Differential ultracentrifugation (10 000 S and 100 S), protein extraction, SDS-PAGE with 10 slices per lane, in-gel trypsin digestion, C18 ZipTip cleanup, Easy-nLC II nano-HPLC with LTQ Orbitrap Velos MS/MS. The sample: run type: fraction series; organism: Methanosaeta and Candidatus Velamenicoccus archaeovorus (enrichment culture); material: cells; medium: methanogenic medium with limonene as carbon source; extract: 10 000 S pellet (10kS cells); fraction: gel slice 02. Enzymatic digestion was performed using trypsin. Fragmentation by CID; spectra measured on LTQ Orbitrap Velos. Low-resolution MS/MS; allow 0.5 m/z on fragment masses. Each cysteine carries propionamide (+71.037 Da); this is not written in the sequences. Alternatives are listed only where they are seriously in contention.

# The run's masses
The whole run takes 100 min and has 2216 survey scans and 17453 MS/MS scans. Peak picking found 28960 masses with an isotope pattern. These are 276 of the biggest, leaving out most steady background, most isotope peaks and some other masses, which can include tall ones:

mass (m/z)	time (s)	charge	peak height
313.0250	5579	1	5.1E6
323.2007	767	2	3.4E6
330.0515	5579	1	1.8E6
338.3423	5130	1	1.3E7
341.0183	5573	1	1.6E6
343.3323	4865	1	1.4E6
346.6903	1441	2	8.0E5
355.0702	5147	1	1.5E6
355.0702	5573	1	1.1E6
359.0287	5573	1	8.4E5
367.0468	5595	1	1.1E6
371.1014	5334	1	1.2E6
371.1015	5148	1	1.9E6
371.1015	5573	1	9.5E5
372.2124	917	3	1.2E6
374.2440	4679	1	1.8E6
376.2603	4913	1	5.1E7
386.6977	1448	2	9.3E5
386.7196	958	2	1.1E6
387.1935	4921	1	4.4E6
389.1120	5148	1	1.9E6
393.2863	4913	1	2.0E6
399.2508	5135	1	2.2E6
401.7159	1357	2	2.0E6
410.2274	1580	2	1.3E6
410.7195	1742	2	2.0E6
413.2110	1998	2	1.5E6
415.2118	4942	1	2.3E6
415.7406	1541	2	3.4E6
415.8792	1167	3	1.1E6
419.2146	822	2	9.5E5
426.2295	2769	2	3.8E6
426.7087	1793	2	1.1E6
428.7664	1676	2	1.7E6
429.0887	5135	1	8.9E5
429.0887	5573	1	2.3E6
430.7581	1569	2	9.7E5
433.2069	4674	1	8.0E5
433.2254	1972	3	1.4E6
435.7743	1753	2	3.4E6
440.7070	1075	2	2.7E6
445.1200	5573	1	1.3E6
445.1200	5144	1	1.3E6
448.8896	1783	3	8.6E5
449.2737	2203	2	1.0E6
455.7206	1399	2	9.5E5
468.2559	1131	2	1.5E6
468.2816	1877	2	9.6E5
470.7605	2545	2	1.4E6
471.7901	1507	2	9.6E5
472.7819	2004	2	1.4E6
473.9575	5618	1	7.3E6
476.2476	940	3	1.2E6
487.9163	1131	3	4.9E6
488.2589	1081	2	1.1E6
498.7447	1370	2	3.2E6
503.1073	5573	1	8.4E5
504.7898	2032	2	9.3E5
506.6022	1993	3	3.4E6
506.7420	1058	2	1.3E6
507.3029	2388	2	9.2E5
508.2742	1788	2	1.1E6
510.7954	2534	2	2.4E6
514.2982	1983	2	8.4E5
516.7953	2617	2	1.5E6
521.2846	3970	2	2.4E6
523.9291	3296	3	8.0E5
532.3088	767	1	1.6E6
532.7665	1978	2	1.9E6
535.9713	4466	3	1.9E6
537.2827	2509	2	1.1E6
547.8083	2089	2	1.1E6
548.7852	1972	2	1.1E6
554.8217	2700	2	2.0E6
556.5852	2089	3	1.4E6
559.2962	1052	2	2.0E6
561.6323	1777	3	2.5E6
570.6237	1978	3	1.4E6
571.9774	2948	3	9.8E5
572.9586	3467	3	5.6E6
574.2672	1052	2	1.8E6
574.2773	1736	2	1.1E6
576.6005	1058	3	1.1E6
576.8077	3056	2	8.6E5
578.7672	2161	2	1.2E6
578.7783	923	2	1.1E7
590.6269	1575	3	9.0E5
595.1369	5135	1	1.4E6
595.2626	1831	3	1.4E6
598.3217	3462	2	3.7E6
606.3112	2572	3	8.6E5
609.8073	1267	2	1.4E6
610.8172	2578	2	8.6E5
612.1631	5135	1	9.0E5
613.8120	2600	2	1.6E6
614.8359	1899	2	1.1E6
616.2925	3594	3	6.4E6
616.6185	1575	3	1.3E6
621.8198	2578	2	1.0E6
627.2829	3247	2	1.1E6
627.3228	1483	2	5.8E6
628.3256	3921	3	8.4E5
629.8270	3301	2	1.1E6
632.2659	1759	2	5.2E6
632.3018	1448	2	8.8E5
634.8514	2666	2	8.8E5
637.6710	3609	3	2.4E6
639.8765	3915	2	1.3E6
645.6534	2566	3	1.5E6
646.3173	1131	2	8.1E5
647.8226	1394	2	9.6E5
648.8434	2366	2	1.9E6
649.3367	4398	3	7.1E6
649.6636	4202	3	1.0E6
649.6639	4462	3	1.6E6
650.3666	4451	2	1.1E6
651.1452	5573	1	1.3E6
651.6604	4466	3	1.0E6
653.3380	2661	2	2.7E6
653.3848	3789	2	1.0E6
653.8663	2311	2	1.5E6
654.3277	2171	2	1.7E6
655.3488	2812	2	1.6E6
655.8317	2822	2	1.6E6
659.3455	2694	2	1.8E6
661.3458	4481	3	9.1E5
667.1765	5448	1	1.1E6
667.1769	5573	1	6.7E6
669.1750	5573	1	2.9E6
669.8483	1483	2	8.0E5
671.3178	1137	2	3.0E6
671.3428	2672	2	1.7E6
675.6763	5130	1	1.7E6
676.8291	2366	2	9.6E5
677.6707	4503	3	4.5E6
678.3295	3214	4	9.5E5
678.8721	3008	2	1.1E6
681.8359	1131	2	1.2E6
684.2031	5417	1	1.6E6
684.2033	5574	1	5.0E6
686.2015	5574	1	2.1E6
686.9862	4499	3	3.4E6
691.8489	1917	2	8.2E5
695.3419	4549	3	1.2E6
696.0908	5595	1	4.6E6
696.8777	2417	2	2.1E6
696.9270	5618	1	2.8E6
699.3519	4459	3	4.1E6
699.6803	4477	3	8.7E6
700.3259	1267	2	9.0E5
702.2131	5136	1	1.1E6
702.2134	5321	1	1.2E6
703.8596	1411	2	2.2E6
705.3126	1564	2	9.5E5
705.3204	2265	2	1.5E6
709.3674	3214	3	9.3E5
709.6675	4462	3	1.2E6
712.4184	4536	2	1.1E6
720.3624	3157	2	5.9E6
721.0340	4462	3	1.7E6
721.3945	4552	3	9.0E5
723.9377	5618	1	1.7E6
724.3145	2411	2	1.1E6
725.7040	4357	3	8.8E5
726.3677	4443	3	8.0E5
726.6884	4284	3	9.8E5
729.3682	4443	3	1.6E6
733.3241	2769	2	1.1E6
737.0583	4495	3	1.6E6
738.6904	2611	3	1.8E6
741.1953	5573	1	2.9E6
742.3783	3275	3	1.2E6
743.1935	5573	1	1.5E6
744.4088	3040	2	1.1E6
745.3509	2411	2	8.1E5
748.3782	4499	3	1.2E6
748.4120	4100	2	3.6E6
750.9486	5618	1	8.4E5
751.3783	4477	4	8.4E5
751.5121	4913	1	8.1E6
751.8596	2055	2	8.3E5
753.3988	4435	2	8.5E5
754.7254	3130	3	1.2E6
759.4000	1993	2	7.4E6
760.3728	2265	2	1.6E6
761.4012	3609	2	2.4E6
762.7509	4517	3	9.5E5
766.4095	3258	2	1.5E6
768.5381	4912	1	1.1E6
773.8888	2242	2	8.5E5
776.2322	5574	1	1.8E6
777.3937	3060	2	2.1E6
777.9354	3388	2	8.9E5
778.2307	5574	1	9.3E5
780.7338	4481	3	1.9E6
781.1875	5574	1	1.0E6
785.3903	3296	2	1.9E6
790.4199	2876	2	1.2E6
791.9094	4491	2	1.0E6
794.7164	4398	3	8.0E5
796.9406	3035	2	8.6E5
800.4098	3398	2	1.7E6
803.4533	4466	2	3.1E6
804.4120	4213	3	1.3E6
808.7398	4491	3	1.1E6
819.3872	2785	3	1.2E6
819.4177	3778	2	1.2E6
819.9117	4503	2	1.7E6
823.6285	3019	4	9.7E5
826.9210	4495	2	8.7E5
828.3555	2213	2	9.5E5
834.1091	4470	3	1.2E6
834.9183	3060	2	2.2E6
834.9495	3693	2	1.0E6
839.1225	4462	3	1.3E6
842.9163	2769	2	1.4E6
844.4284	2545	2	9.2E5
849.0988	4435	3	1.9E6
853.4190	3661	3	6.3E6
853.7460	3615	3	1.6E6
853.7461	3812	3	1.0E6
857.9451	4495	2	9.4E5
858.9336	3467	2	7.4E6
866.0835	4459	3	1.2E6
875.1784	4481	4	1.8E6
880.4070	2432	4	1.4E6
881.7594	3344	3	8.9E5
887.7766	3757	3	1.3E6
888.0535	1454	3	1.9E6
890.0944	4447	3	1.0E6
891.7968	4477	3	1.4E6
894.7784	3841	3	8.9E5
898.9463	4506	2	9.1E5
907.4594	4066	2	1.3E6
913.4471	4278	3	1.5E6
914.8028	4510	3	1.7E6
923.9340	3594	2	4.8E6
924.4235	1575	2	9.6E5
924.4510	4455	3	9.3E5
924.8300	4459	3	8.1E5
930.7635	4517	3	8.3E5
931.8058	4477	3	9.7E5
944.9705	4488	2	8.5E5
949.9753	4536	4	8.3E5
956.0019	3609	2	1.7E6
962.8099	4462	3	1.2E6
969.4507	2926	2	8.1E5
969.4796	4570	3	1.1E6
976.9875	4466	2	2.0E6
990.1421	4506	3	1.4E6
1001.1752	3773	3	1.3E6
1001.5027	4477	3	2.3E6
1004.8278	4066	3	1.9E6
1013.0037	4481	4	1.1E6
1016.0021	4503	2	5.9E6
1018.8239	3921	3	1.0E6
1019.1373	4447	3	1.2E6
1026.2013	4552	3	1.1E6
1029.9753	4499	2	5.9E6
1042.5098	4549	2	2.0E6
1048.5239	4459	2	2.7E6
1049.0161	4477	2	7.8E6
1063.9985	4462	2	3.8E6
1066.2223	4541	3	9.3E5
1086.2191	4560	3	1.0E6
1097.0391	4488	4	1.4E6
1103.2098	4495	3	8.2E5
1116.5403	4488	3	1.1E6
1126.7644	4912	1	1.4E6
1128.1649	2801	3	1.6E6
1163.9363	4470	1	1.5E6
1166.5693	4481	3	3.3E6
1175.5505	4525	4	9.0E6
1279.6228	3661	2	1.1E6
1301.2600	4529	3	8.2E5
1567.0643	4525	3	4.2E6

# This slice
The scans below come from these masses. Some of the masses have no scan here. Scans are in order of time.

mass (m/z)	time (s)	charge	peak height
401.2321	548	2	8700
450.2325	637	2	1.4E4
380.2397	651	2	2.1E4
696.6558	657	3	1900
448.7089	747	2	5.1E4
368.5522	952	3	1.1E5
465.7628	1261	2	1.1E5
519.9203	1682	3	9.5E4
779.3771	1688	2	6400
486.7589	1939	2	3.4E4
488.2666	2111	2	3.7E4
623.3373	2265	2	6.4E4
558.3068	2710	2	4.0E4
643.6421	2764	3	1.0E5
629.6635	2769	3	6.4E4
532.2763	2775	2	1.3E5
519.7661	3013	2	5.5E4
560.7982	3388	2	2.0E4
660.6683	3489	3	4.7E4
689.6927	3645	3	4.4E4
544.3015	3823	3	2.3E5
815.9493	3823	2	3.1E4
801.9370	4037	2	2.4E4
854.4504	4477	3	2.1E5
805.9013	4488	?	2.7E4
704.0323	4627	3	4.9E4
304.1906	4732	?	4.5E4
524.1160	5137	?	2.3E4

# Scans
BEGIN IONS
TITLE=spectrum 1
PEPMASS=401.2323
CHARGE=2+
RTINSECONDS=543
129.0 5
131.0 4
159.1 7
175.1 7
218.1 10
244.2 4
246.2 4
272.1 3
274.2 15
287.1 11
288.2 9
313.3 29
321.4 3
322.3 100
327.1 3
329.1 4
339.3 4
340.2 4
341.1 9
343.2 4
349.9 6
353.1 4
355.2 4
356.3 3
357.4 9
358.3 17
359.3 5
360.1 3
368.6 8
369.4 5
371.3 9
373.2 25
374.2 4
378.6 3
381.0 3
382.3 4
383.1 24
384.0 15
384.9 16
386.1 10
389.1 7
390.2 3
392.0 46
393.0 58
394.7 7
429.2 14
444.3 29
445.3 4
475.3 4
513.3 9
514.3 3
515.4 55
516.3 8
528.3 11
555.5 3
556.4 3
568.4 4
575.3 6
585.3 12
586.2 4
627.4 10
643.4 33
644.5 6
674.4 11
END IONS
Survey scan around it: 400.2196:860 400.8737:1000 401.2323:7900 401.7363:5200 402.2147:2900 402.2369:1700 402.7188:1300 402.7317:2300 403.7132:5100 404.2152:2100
Proposed peptides:
* SAQAAVVR (99%)
Fragment matches: y6(2+) 322.3, y5 515.4, precursor-18(2+) 392.0, y6 643.4, y4 444.3, y3 373.2, b4 358.3, y2 274.2, b5 429.2, b6 528.3, b3 287.1, b7 627.4, b4-17 341.1, y5 M+1 516.3, b2 159.1, y1 175.1, y6 M+1 644.5, b4 M+1 359.3, y3 M+1 374.2, y4 M+1 445.3, b4-18 340.2, a2 131.0

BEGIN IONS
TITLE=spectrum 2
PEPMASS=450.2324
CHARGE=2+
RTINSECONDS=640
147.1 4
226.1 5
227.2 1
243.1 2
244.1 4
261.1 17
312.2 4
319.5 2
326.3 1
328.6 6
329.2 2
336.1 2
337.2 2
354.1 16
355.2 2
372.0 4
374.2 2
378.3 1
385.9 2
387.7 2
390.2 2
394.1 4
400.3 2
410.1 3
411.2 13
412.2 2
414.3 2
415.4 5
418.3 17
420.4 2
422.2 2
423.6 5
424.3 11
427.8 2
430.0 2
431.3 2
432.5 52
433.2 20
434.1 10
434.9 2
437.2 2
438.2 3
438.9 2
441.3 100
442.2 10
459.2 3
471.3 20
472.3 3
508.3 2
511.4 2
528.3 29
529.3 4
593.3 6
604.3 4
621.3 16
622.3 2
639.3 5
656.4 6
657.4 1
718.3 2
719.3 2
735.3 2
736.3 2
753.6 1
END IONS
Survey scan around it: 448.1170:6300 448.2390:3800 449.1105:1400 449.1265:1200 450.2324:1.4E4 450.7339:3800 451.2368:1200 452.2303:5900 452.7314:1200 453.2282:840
Proposed peptides:
* ENQGPLNK (99%)
Fragment matches: precursor-18(2+) 441.3, y5 528.3, y4 471.3, y2 261.1, b3-18 354.1, b6-18 621.3, b4-18 411.2, y6 656.4, b2-18 226.1, y5 M+1 529.3, y1 147.1, y4 M+1 472.3, b7-18 735.3, b5-18 508.3, y2-18 243.1, y6 M+1 657.4

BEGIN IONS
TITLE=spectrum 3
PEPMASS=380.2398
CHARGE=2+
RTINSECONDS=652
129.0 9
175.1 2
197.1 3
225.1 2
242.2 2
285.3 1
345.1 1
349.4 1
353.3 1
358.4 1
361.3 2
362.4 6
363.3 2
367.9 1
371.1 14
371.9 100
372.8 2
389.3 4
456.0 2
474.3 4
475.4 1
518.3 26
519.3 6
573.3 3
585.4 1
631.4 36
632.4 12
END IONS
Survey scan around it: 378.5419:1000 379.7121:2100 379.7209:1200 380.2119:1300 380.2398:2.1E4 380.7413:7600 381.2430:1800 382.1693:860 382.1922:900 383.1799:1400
Proposed peptides: not identified

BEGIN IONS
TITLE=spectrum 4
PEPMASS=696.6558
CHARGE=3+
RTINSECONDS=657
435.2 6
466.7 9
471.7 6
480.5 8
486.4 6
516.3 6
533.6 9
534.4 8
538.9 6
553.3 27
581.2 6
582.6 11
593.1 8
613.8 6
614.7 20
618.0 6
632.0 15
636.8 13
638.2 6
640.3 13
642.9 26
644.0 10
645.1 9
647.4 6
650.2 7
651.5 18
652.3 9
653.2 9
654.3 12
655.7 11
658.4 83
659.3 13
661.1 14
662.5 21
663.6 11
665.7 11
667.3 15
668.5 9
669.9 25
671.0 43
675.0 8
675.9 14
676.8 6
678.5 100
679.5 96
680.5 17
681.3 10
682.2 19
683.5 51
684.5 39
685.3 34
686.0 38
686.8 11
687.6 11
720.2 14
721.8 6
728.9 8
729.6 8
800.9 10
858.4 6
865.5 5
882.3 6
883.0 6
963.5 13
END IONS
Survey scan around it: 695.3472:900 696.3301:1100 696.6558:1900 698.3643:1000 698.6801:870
Proposed peptides: not identified

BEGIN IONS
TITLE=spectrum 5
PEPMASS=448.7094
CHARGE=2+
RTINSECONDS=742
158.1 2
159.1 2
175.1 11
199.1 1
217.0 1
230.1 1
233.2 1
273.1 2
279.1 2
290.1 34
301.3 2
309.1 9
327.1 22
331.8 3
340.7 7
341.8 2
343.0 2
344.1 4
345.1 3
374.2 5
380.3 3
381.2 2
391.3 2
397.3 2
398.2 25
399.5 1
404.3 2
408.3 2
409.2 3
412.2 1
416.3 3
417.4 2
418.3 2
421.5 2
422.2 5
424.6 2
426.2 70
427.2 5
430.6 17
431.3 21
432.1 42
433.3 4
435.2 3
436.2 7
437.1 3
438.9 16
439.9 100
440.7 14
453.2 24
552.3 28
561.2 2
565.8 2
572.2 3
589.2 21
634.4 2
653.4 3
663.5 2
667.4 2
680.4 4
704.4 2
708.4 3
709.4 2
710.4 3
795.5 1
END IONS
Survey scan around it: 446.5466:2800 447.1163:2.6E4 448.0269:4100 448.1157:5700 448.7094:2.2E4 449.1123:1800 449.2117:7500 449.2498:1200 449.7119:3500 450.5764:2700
Proposed peptides:
* ESQVYDR (99%)
Fragment matches: precursor-18(2+) 439.9, b4-18 426.2, y2 290.1, y4 552.3, y3 453.2, b3-18 327.1, b5-18 589.2, y1 175.1, y5(2+) 340.7, y3-17 436.2, y5 680.4, b3 345.1, y3-18 435.2, y3-17 M+1 437.1

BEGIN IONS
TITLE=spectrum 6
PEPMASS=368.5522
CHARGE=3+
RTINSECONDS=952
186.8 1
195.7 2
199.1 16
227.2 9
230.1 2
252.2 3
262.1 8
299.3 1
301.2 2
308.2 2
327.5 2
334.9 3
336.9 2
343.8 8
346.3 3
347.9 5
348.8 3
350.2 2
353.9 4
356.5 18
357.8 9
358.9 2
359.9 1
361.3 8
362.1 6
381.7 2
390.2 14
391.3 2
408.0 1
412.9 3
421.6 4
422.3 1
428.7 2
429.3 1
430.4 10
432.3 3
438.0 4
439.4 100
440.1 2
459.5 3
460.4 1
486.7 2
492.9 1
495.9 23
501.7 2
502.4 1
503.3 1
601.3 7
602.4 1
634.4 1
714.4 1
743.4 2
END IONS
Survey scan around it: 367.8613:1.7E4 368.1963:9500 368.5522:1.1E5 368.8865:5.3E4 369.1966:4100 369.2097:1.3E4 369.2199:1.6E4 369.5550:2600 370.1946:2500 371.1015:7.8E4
Proposed peptides:
* LIDKTTAVSR (99%)
Fragment matches: y8(2+) 439.4, y9(2+) 495.9, a2 199.1, y8-18(2+) 430.4, b2 227.2, y2 262.1, y3 361.3, y4 432.3, b6(2+) 336.9, y7(2+) 381.7

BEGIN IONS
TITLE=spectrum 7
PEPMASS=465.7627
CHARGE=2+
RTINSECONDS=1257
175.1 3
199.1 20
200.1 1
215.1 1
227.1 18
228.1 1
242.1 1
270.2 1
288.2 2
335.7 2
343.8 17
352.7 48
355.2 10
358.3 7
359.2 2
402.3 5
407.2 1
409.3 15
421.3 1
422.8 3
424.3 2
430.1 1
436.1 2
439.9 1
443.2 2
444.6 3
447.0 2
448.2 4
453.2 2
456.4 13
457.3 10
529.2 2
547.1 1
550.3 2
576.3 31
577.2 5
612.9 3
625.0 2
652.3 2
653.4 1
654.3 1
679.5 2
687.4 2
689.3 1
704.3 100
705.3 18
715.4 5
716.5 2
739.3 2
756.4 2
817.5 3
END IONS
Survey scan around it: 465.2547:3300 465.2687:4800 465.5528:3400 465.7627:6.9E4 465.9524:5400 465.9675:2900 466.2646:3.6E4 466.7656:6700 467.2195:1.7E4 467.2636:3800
Proposed peptides:
* IIQCNIR (99%)
Fragment matches: y5 704.3, y5(2+) 352.7, y4 576.3, a2 199.1, b2 227.1, y5 M+1 705.3, y6(2+) 409.3, b3 355.2, y4 M+1 577.2, y3 402.3, y6 817.5, y1 175.1, b6 756.4, y5-17 687.4, y2 288.2, b4 529.2

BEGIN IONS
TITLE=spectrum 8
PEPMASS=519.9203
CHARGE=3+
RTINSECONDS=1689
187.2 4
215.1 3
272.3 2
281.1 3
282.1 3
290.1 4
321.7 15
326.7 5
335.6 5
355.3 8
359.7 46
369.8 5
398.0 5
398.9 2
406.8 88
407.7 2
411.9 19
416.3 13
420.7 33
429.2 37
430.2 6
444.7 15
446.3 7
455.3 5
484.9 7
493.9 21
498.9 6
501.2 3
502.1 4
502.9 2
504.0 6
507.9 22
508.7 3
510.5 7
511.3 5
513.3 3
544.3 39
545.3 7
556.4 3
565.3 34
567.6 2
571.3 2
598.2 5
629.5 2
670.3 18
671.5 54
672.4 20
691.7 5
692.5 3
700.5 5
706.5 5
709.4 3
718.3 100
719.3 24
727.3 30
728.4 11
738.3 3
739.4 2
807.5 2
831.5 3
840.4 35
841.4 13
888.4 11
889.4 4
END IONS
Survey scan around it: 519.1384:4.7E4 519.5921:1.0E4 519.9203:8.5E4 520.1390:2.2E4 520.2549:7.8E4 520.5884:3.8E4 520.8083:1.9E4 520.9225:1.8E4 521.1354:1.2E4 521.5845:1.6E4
Proposed peptides:
* TGQHFVGICDPNAK (99%)
Fragment matches: y6 718.3, y6(2+) 359.7, y5 544.3, y4 429.2, b8 840.4, b10(2+) 565.3, b8(2+) 420.7, b7 727.3, y6 M+1 719.3, b9(2+) 507.9, b8-18(2+) 411.9, b6 670.3, y8(2+) 444.7, y7(2+) 416.3, b8 M+1 841.4, b7 M+1 728.4, y8 888.4, y5 M+1 545.3, y4 M+1 430.2, b13(2+) 706.5, y8 M+1 889.4, b7-18 709.4, y7 831.5, b5 571.3

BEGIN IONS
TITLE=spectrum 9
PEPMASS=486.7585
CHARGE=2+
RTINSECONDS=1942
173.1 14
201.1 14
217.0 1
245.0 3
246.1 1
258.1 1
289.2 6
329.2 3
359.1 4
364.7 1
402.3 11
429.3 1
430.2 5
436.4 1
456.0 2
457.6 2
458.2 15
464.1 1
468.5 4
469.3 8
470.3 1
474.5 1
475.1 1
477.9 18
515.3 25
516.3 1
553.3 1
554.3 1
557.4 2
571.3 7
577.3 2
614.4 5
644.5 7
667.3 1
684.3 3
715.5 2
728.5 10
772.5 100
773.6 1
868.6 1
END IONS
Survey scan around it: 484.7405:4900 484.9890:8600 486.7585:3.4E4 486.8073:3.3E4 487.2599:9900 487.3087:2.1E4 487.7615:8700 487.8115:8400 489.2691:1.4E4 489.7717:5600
Proposed peptides:
* DENVLLNR (99%)
Fragment matches: y4 515.3, precursor-18(2+) 477.9, b4 458.2, y3 402.3, y6 728.5, b5 571.3, y2 289.2, a4 430.2, y5 614.4, b3 359.1, b6 684.3, b2 245.0, y4 M+1 516.3

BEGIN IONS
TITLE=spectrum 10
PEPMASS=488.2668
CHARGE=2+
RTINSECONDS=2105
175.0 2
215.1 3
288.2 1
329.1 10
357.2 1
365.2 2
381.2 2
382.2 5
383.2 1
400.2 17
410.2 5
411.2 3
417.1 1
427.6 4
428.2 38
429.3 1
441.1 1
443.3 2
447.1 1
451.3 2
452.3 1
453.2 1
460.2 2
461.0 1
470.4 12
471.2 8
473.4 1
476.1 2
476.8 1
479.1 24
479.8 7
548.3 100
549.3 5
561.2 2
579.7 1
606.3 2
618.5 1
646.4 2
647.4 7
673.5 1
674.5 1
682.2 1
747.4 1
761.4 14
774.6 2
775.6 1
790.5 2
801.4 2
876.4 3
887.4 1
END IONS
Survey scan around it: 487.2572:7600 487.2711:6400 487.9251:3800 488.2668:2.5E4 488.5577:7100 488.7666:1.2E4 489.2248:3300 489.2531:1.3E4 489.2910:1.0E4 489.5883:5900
Proposed peptides:
* VDNVPYLR (99%)
Fragment matches: y4 548.3, b4 428.2, precursor-18(2+) 479.1, a4 400.2, y6 761.4, b3 329.1, y5 647.4, b4-18 410.2, y4 M+1 549.3, b2 215.1, y7 876.4, b7 801.4, y3 451.3, b4 M+1 429.3

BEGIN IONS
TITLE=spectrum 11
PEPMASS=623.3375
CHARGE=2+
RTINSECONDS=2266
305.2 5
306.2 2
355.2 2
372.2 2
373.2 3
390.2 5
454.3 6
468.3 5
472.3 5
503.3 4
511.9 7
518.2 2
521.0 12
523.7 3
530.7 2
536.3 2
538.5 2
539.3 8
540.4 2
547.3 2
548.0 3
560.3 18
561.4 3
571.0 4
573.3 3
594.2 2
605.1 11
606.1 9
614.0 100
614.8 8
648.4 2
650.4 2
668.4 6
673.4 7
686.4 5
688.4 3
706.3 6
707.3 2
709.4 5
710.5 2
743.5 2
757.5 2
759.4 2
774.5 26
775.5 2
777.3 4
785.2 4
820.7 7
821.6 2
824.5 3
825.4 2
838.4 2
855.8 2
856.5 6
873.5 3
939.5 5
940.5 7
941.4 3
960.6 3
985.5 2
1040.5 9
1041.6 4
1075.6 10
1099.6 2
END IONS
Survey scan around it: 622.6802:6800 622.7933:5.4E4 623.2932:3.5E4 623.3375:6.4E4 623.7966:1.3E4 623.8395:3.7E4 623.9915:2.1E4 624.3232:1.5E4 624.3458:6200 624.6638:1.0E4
Proposed peptides:
* AVDSVTLGIENK (99%)
Fragment matches: precursor-18(2+) 614.0, y7 774.5, y5 560.3, y10 1075.6, y6 673.4, b7-18 668.4, b5-18 454.3, b7 686.4, y3 390.2, b5 472.3, y4 503.3, y9 960.6, y8 873.5, b6 573.3, y5 M+1 561.4, y7 M+1 775.5, y3-18 372.2, b9-18 838.4, b10 985.5, b8 743.5, b4-18 355.2, y7-17 757.5, b11 1099.6

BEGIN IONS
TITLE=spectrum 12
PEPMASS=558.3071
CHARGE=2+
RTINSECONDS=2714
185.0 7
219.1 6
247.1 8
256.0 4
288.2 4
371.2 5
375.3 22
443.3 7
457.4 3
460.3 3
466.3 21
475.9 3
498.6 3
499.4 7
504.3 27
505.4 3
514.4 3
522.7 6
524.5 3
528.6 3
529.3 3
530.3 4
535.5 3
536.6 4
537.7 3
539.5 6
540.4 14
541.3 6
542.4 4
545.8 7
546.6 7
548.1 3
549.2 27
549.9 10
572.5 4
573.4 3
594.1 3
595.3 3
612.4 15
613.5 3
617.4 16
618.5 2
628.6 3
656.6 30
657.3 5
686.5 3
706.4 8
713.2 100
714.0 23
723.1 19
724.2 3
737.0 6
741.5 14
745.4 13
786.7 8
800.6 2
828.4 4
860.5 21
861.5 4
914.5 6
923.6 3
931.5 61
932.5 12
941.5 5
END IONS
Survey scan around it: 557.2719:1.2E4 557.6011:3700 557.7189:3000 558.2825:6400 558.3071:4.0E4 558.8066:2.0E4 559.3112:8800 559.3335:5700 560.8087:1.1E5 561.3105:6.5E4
Proposed peptides:
* AIADQLESIR (99%)
Fragment matches: y8 931.5, y4 504.3, precursor-18(2+) 549.2, y3 375.3, y7 860.5, y8(2+) 466.3, y5 617.4, b6 612.4, b7 741.5, y6 745.4, y8 M+1 932.5, b5 499.4, y8-17 914.5, b9 941.5, b4 371.2, y7 M+1 861.5, y2 288.2, b8 828.4, b9-18 923.6, b6 M+1 613.5, b6-17 595.3, y4 M+1 505.4, y5 M+1 618.5

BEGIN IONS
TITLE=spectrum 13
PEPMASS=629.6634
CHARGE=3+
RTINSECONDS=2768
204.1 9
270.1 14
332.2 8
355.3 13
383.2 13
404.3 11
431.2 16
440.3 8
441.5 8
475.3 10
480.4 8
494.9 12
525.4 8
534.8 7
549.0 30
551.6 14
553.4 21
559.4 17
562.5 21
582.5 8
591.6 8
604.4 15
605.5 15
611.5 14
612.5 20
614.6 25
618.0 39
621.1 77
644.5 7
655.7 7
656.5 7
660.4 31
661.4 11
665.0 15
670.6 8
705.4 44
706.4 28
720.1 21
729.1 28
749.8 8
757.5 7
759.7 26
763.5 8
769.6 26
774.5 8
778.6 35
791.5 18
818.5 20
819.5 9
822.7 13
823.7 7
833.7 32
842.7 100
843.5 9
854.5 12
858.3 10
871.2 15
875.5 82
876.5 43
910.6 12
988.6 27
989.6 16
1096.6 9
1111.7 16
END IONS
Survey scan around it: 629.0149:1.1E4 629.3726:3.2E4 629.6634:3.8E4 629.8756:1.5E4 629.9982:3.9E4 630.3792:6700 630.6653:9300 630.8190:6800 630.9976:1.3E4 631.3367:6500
Proposed peptides:
* IAHATVLGFGEMTQVQGK (99%)
Fragment matches: b16(2+) 842.7, b15(2+) 778.6, b16-18(2+) 833.7, y6 660.4, b11(2+) 549.0, b14(2+) 729.1, b15-18(2+) 769.6, b12(2+) 614.6, b14-18(2+) 720.1, y7 791.5, y5 559.4, y4 431.2, b17(2+) 871.2, b12-18(2+) 605.5, b13(2+) 665.0, b9 910.6, y6 M+1 661.4, b10-18(2+) 475.3, b11 1096.6, y2 204.1, y11(2+) 591.6, y11-18(2+) 582.5, y3 332.2, b8 763.5

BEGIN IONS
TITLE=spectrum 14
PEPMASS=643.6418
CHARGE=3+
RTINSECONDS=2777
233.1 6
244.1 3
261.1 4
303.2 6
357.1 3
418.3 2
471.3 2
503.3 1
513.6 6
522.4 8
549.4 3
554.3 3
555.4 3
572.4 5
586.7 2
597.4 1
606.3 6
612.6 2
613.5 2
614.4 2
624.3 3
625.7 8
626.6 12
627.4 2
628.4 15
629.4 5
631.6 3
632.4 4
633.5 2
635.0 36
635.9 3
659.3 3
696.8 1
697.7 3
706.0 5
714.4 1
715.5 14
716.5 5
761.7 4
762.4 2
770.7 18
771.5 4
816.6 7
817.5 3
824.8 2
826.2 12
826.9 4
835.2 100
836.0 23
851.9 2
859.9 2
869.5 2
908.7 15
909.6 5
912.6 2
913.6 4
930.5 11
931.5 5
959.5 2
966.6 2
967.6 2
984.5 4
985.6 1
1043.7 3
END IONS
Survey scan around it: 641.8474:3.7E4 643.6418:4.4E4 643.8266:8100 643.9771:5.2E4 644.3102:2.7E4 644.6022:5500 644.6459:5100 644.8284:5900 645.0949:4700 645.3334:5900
Proposed peptides:
* LFEEQWHAQQELENK (99%)
Fragment matches: y13(2+) or b13(2+) 835.2, y12(2+) or b12(2+) 770.7, y14(2+) 908.7, a2 233.1, y11(2+) 706.0, y5 632.4, y5 M+1 633.5, y8 959.5

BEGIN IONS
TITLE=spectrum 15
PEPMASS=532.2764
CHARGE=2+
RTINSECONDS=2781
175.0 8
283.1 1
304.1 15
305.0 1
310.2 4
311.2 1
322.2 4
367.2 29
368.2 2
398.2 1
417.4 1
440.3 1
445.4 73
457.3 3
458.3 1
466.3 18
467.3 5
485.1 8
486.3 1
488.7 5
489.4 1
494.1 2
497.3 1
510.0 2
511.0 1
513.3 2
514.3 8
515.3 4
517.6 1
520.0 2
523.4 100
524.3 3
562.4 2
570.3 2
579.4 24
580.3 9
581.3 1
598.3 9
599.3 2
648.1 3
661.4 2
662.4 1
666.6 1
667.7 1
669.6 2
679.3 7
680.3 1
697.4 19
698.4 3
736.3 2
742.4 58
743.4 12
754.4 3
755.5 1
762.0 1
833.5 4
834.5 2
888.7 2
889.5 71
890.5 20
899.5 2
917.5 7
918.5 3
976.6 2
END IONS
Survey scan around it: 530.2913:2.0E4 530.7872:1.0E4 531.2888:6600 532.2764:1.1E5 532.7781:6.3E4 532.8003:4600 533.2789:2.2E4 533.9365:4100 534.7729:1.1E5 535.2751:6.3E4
Proposed peptides: no confident match

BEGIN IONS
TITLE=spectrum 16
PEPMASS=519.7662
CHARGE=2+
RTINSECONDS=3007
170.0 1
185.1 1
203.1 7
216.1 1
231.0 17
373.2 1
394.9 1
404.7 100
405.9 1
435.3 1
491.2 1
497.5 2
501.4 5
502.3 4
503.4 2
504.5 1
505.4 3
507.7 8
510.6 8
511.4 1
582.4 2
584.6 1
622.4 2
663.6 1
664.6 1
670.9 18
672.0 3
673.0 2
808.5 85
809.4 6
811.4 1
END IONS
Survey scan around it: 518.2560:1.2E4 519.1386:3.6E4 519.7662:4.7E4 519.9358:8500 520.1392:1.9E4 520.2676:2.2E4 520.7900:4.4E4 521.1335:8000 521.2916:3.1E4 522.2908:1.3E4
Proposed peptides:
* TEPEFLFR (90%)
Fragment matches: y6(2+) 404.7, y6 808.5, b2 231.0, precursor-18(2+) 510.6, a2 203.1, y6 M+1 809.4

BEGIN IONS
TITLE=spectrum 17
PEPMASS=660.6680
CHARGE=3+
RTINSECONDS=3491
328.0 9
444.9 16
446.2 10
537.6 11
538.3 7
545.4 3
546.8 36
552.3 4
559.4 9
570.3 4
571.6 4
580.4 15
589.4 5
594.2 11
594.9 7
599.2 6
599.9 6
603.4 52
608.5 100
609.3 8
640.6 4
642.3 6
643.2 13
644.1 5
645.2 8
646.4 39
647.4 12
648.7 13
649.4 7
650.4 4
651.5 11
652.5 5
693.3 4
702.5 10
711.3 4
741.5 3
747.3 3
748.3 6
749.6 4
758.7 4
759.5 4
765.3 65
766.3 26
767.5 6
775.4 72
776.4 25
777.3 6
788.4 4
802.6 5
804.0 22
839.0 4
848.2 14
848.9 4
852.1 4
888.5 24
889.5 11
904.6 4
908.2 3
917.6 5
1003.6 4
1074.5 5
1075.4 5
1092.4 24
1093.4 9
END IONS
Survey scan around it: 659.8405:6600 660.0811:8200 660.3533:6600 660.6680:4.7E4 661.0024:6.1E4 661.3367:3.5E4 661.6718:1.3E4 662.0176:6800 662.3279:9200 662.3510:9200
Proposed peptides: none found

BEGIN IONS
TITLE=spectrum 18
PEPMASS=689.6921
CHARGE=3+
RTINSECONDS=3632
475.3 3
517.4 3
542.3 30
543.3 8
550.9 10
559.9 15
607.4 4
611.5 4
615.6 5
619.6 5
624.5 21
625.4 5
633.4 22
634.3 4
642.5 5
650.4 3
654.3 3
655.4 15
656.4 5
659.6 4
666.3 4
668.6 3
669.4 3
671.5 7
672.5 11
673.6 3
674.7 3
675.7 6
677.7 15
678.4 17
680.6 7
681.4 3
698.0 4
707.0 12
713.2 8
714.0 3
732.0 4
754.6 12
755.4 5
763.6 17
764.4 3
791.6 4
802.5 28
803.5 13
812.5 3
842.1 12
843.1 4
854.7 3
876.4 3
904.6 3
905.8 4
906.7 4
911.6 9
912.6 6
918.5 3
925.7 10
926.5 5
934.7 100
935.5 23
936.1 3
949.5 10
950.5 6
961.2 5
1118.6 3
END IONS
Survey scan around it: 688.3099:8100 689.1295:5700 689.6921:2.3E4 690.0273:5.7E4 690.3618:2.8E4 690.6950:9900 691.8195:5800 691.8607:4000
Proposed peptides:
* AQGQTRPDYTFFLPQGLK (99%)
Fragment matches: y16(2+) 934.7, y5 542.3, y7 802.5, b11(2+) 633.4, b11-18(2+) or b6-18 624.5, b13(2+) 763.6, y6 655.4, b10(2+) 559.9, y7 M+1 803.5, b13-18(2+) 754.6, y14(2+) 842.1, b12(2+) 707.0, y8 949.5, b10-18(2+) 550.9, y16-18(2+) 925.7, y5 M+1 543.3, y8 M+1 950.5, y6 M+1 656.4, y13(2+) 791.6, y10(2+) 607.4, b10 1118.6

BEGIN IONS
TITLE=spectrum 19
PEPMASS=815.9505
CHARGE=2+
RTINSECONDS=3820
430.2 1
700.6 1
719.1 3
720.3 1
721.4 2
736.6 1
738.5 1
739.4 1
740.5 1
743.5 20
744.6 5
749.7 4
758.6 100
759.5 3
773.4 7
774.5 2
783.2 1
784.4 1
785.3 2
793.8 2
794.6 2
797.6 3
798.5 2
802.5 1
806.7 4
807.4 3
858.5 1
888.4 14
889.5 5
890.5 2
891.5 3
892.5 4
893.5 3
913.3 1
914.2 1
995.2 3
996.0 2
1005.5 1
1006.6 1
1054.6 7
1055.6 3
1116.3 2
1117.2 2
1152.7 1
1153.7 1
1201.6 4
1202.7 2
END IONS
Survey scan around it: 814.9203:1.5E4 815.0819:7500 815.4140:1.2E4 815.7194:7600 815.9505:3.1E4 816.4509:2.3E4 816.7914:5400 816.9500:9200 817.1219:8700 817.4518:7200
Proposed peptides:
* DGTRFPVDLTIAGIR (90%)
Fragment matches: y14(2+) 758.6, y7 743.5, b8 888.4, y10 1054.6, b7 773.4, b8 M+1 889.5, y7 M+1 744.6, y11 1201.6, y10 M+1 1055.6, b7 M+1 774.5, y11 M+1 1202.7

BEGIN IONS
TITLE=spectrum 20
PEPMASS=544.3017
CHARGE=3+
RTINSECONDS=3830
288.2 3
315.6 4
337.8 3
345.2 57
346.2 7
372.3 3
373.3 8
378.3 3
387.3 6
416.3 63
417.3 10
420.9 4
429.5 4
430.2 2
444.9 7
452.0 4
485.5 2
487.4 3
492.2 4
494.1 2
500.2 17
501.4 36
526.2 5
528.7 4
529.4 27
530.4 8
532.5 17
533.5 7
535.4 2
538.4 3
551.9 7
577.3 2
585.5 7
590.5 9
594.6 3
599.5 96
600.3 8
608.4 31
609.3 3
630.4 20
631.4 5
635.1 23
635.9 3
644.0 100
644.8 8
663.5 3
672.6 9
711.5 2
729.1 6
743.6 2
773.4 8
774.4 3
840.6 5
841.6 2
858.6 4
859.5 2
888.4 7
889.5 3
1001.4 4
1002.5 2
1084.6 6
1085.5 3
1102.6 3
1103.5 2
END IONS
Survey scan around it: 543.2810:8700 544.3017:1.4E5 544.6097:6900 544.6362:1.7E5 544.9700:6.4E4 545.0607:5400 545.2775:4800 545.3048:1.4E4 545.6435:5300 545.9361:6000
The same neutral mass as scan 19, at another charge and at about the same time. Recurring here: that scan's b7, b8 and y7.
Proposed peptides:
* DGTRFPVDLTIAGIR (99%)
Fragment matches: b12(2+) 644.0, b11-18(2+) 599.5, y4 416.3, y3 345.2, b9(2+) 501.4, b11(2+) 608.4, y5 529.4, b12-18(2+) 635.1, y6 630.4, y4 M+1 417.3, b13(2+) 672.6, y5 M+1 530.4, b7 773.4, b8 888.4, b10(2+) 551.9, b7(2+) 387.3, y6 M+1 631.4, b9 1001.4, y8 858.6, y7(2+) 372.3, b7 M+1 774.4, y2 288.2, b10 1102.6, b8 M+1 889.5, b5 577.3, b4 430.2, y8 M+1 859.5, b10 M+1 1103.5, y7 743.6, b9 M+1 1002.5

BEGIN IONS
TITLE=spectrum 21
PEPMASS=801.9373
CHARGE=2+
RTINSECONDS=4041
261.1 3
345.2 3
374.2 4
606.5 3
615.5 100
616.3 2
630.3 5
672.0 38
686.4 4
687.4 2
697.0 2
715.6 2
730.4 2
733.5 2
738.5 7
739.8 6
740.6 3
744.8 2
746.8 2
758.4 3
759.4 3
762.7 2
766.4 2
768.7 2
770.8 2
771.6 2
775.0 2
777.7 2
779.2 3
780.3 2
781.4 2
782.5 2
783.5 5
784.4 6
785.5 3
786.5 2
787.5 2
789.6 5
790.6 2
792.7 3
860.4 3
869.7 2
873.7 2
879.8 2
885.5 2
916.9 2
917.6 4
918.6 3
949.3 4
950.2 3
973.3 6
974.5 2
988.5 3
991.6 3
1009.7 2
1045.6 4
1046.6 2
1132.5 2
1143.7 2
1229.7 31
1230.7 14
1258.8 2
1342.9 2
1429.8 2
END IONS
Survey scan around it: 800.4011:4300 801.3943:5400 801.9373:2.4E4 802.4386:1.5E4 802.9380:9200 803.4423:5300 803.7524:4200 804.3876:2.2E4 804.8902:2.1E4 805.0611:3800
Proposed peptides:
* FLLPSGAICGLDGIR (99%)
Fragment matches: b6 or y12(2+) 615.5, y13(2+) 672.0, y12 1229.7, y12 M+1 1230.7, b9 973.3, y6 630.3, b7 686.4, y8 917.6, b3 374.2, y10 1045.6, b2 261.1, y3 345.2, y8 M+1 918.6, y9 988.5, y7-17 787.5, y11 1132.5, y13 1342.9, b9 M+1 974.5, b7 M+1 687.4, y10 M+1 1046.6

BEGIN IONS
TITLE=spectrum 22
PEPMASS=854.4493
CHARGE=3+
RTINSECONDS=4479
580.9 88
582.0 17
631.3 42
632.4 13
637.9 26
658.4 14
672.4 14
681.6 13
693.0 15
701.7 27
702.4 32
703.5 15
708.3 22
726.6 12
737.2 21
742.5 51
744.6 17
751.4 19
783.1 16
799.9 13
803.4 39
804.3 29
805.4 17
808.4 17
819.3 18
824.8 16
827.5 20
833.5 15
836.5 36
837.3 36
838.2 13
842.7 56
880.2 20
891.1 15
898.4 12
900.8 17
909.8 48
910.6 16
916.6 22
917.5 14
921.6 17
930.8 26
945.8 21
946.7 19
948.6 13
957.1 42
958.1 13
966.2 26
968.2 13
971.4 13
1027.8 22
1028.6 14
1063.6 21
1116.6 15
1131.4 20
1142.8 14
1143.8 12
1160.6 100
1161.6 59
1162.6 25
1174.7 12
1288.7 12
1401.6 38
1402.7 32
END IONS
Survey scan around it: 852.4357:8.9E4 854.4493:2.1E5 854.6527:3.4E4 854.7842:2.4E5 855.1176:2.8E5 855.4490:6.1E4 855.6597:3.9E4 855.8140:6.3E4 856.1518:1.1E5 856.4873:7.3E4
Proposed peptides:
* IELSSTLTTDINLPFITADNTGPK (90%)
Fragment matches: y11 1160.6, y11(2+) 580.9, y11 M+1 1161.6, y17(2+) 909.8, b18-18(2+) or y18-18(2+) 957.1, y6 or b6 631.3, y8 803.4, b13 1401.6, y7 702.4, b13 M+1 1402.7, b17(2+) 930.8, y18(2+) or b18(2+) 966.2, y9 916.6, y10 1063.6, b21(2+) 1131.4, b16(2+) 880.2, b8-18 827.5, y14(2+) 751.4, y15(2+) 808.4, b17-18(2+) 921.6, y7 M+1 703.5, y9 M+1 917.5, b12 1288.7, b11 1174.7, y9-18 898.4

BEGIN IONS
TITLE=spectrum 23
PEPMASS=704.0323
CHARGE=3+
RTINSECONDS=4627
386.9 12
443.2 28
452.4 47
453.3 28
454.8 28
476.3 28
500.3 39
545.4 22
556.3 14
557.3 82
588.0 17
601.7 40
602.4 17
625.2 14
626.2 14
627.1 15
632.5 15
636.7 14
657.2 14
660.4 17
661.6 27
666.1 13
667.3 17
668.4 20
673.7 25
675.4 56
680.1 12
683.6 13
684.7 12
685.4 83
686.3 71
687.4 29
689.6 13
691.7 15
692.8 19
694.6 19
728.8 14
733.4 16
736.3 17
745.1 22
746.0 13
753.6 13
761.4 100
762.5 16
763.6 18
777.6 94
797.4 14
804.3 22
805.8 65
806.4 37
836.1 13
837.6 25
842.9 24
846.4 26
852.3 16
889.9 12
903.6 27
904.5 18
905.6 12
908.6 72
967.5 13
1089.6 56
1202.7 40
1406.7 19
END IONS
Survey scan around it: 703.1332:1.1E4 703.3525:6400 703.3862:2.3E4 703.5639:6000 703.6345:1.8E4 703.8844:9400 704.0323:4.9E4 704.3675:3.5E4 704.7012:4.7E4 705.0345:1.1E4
Proposed peptides:
* YIVEEVINEIFGFGPIDR (90%)
Fragment matches: y7 761.4, b13(2+) 777.6, y5 557.3, y8 908.6, b14(2+) 805.8, b11(2+) 675.4, b9 1089.6, b10(2+) 601.7, b10 1202.7, y4 500.3, y8(2+) 454.8, b7 846.4, b9(2+) 545.4, b12 1406.7, b6 733.4, y7 M+1 762.5, y12(2+) 689.6

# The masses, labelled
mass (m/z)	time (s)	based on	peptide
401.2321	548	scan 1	SAQAAVVR
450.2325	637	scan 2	ENQGPLNK
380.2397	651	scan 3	no label
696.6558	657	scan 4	no label
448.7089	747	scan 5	ESQVYDR
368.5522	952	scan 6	LIDKTTAVSR
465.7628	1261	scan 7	IIQCNIR
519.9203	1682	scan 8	TGQHFVGICDPNAK
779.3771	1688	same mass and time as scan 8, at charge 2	TGQHFVGICDPNAK
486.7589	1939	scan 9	DENVLLNR
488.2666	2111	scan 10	VDNVPYLR
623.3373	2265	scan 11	AVDSVTLGIENK
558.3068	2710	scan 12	AIADQLESIR
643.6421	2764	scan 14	LFEEQWHAQQELENK
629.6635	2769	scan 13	IAHATVLGFGEMTQVQGK
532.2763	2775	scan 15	no label
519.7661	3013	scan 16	TEPEFLFR
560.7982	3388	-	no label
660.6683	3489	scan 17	no label
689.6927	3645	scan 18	AQGQTRPDYTFFLPQGLK
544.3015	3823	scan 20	DGTRFPVDLTIAGIR
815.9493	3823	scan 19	DGTRFPVDLTIAGIR
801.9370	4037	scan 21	FLLPSGAICGLDGIR
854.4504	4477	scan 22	IELSSTLTTDINLPFITADNTGPK
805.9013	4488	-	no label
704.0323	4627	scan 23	YIVEEVINEIFGFGPIDR
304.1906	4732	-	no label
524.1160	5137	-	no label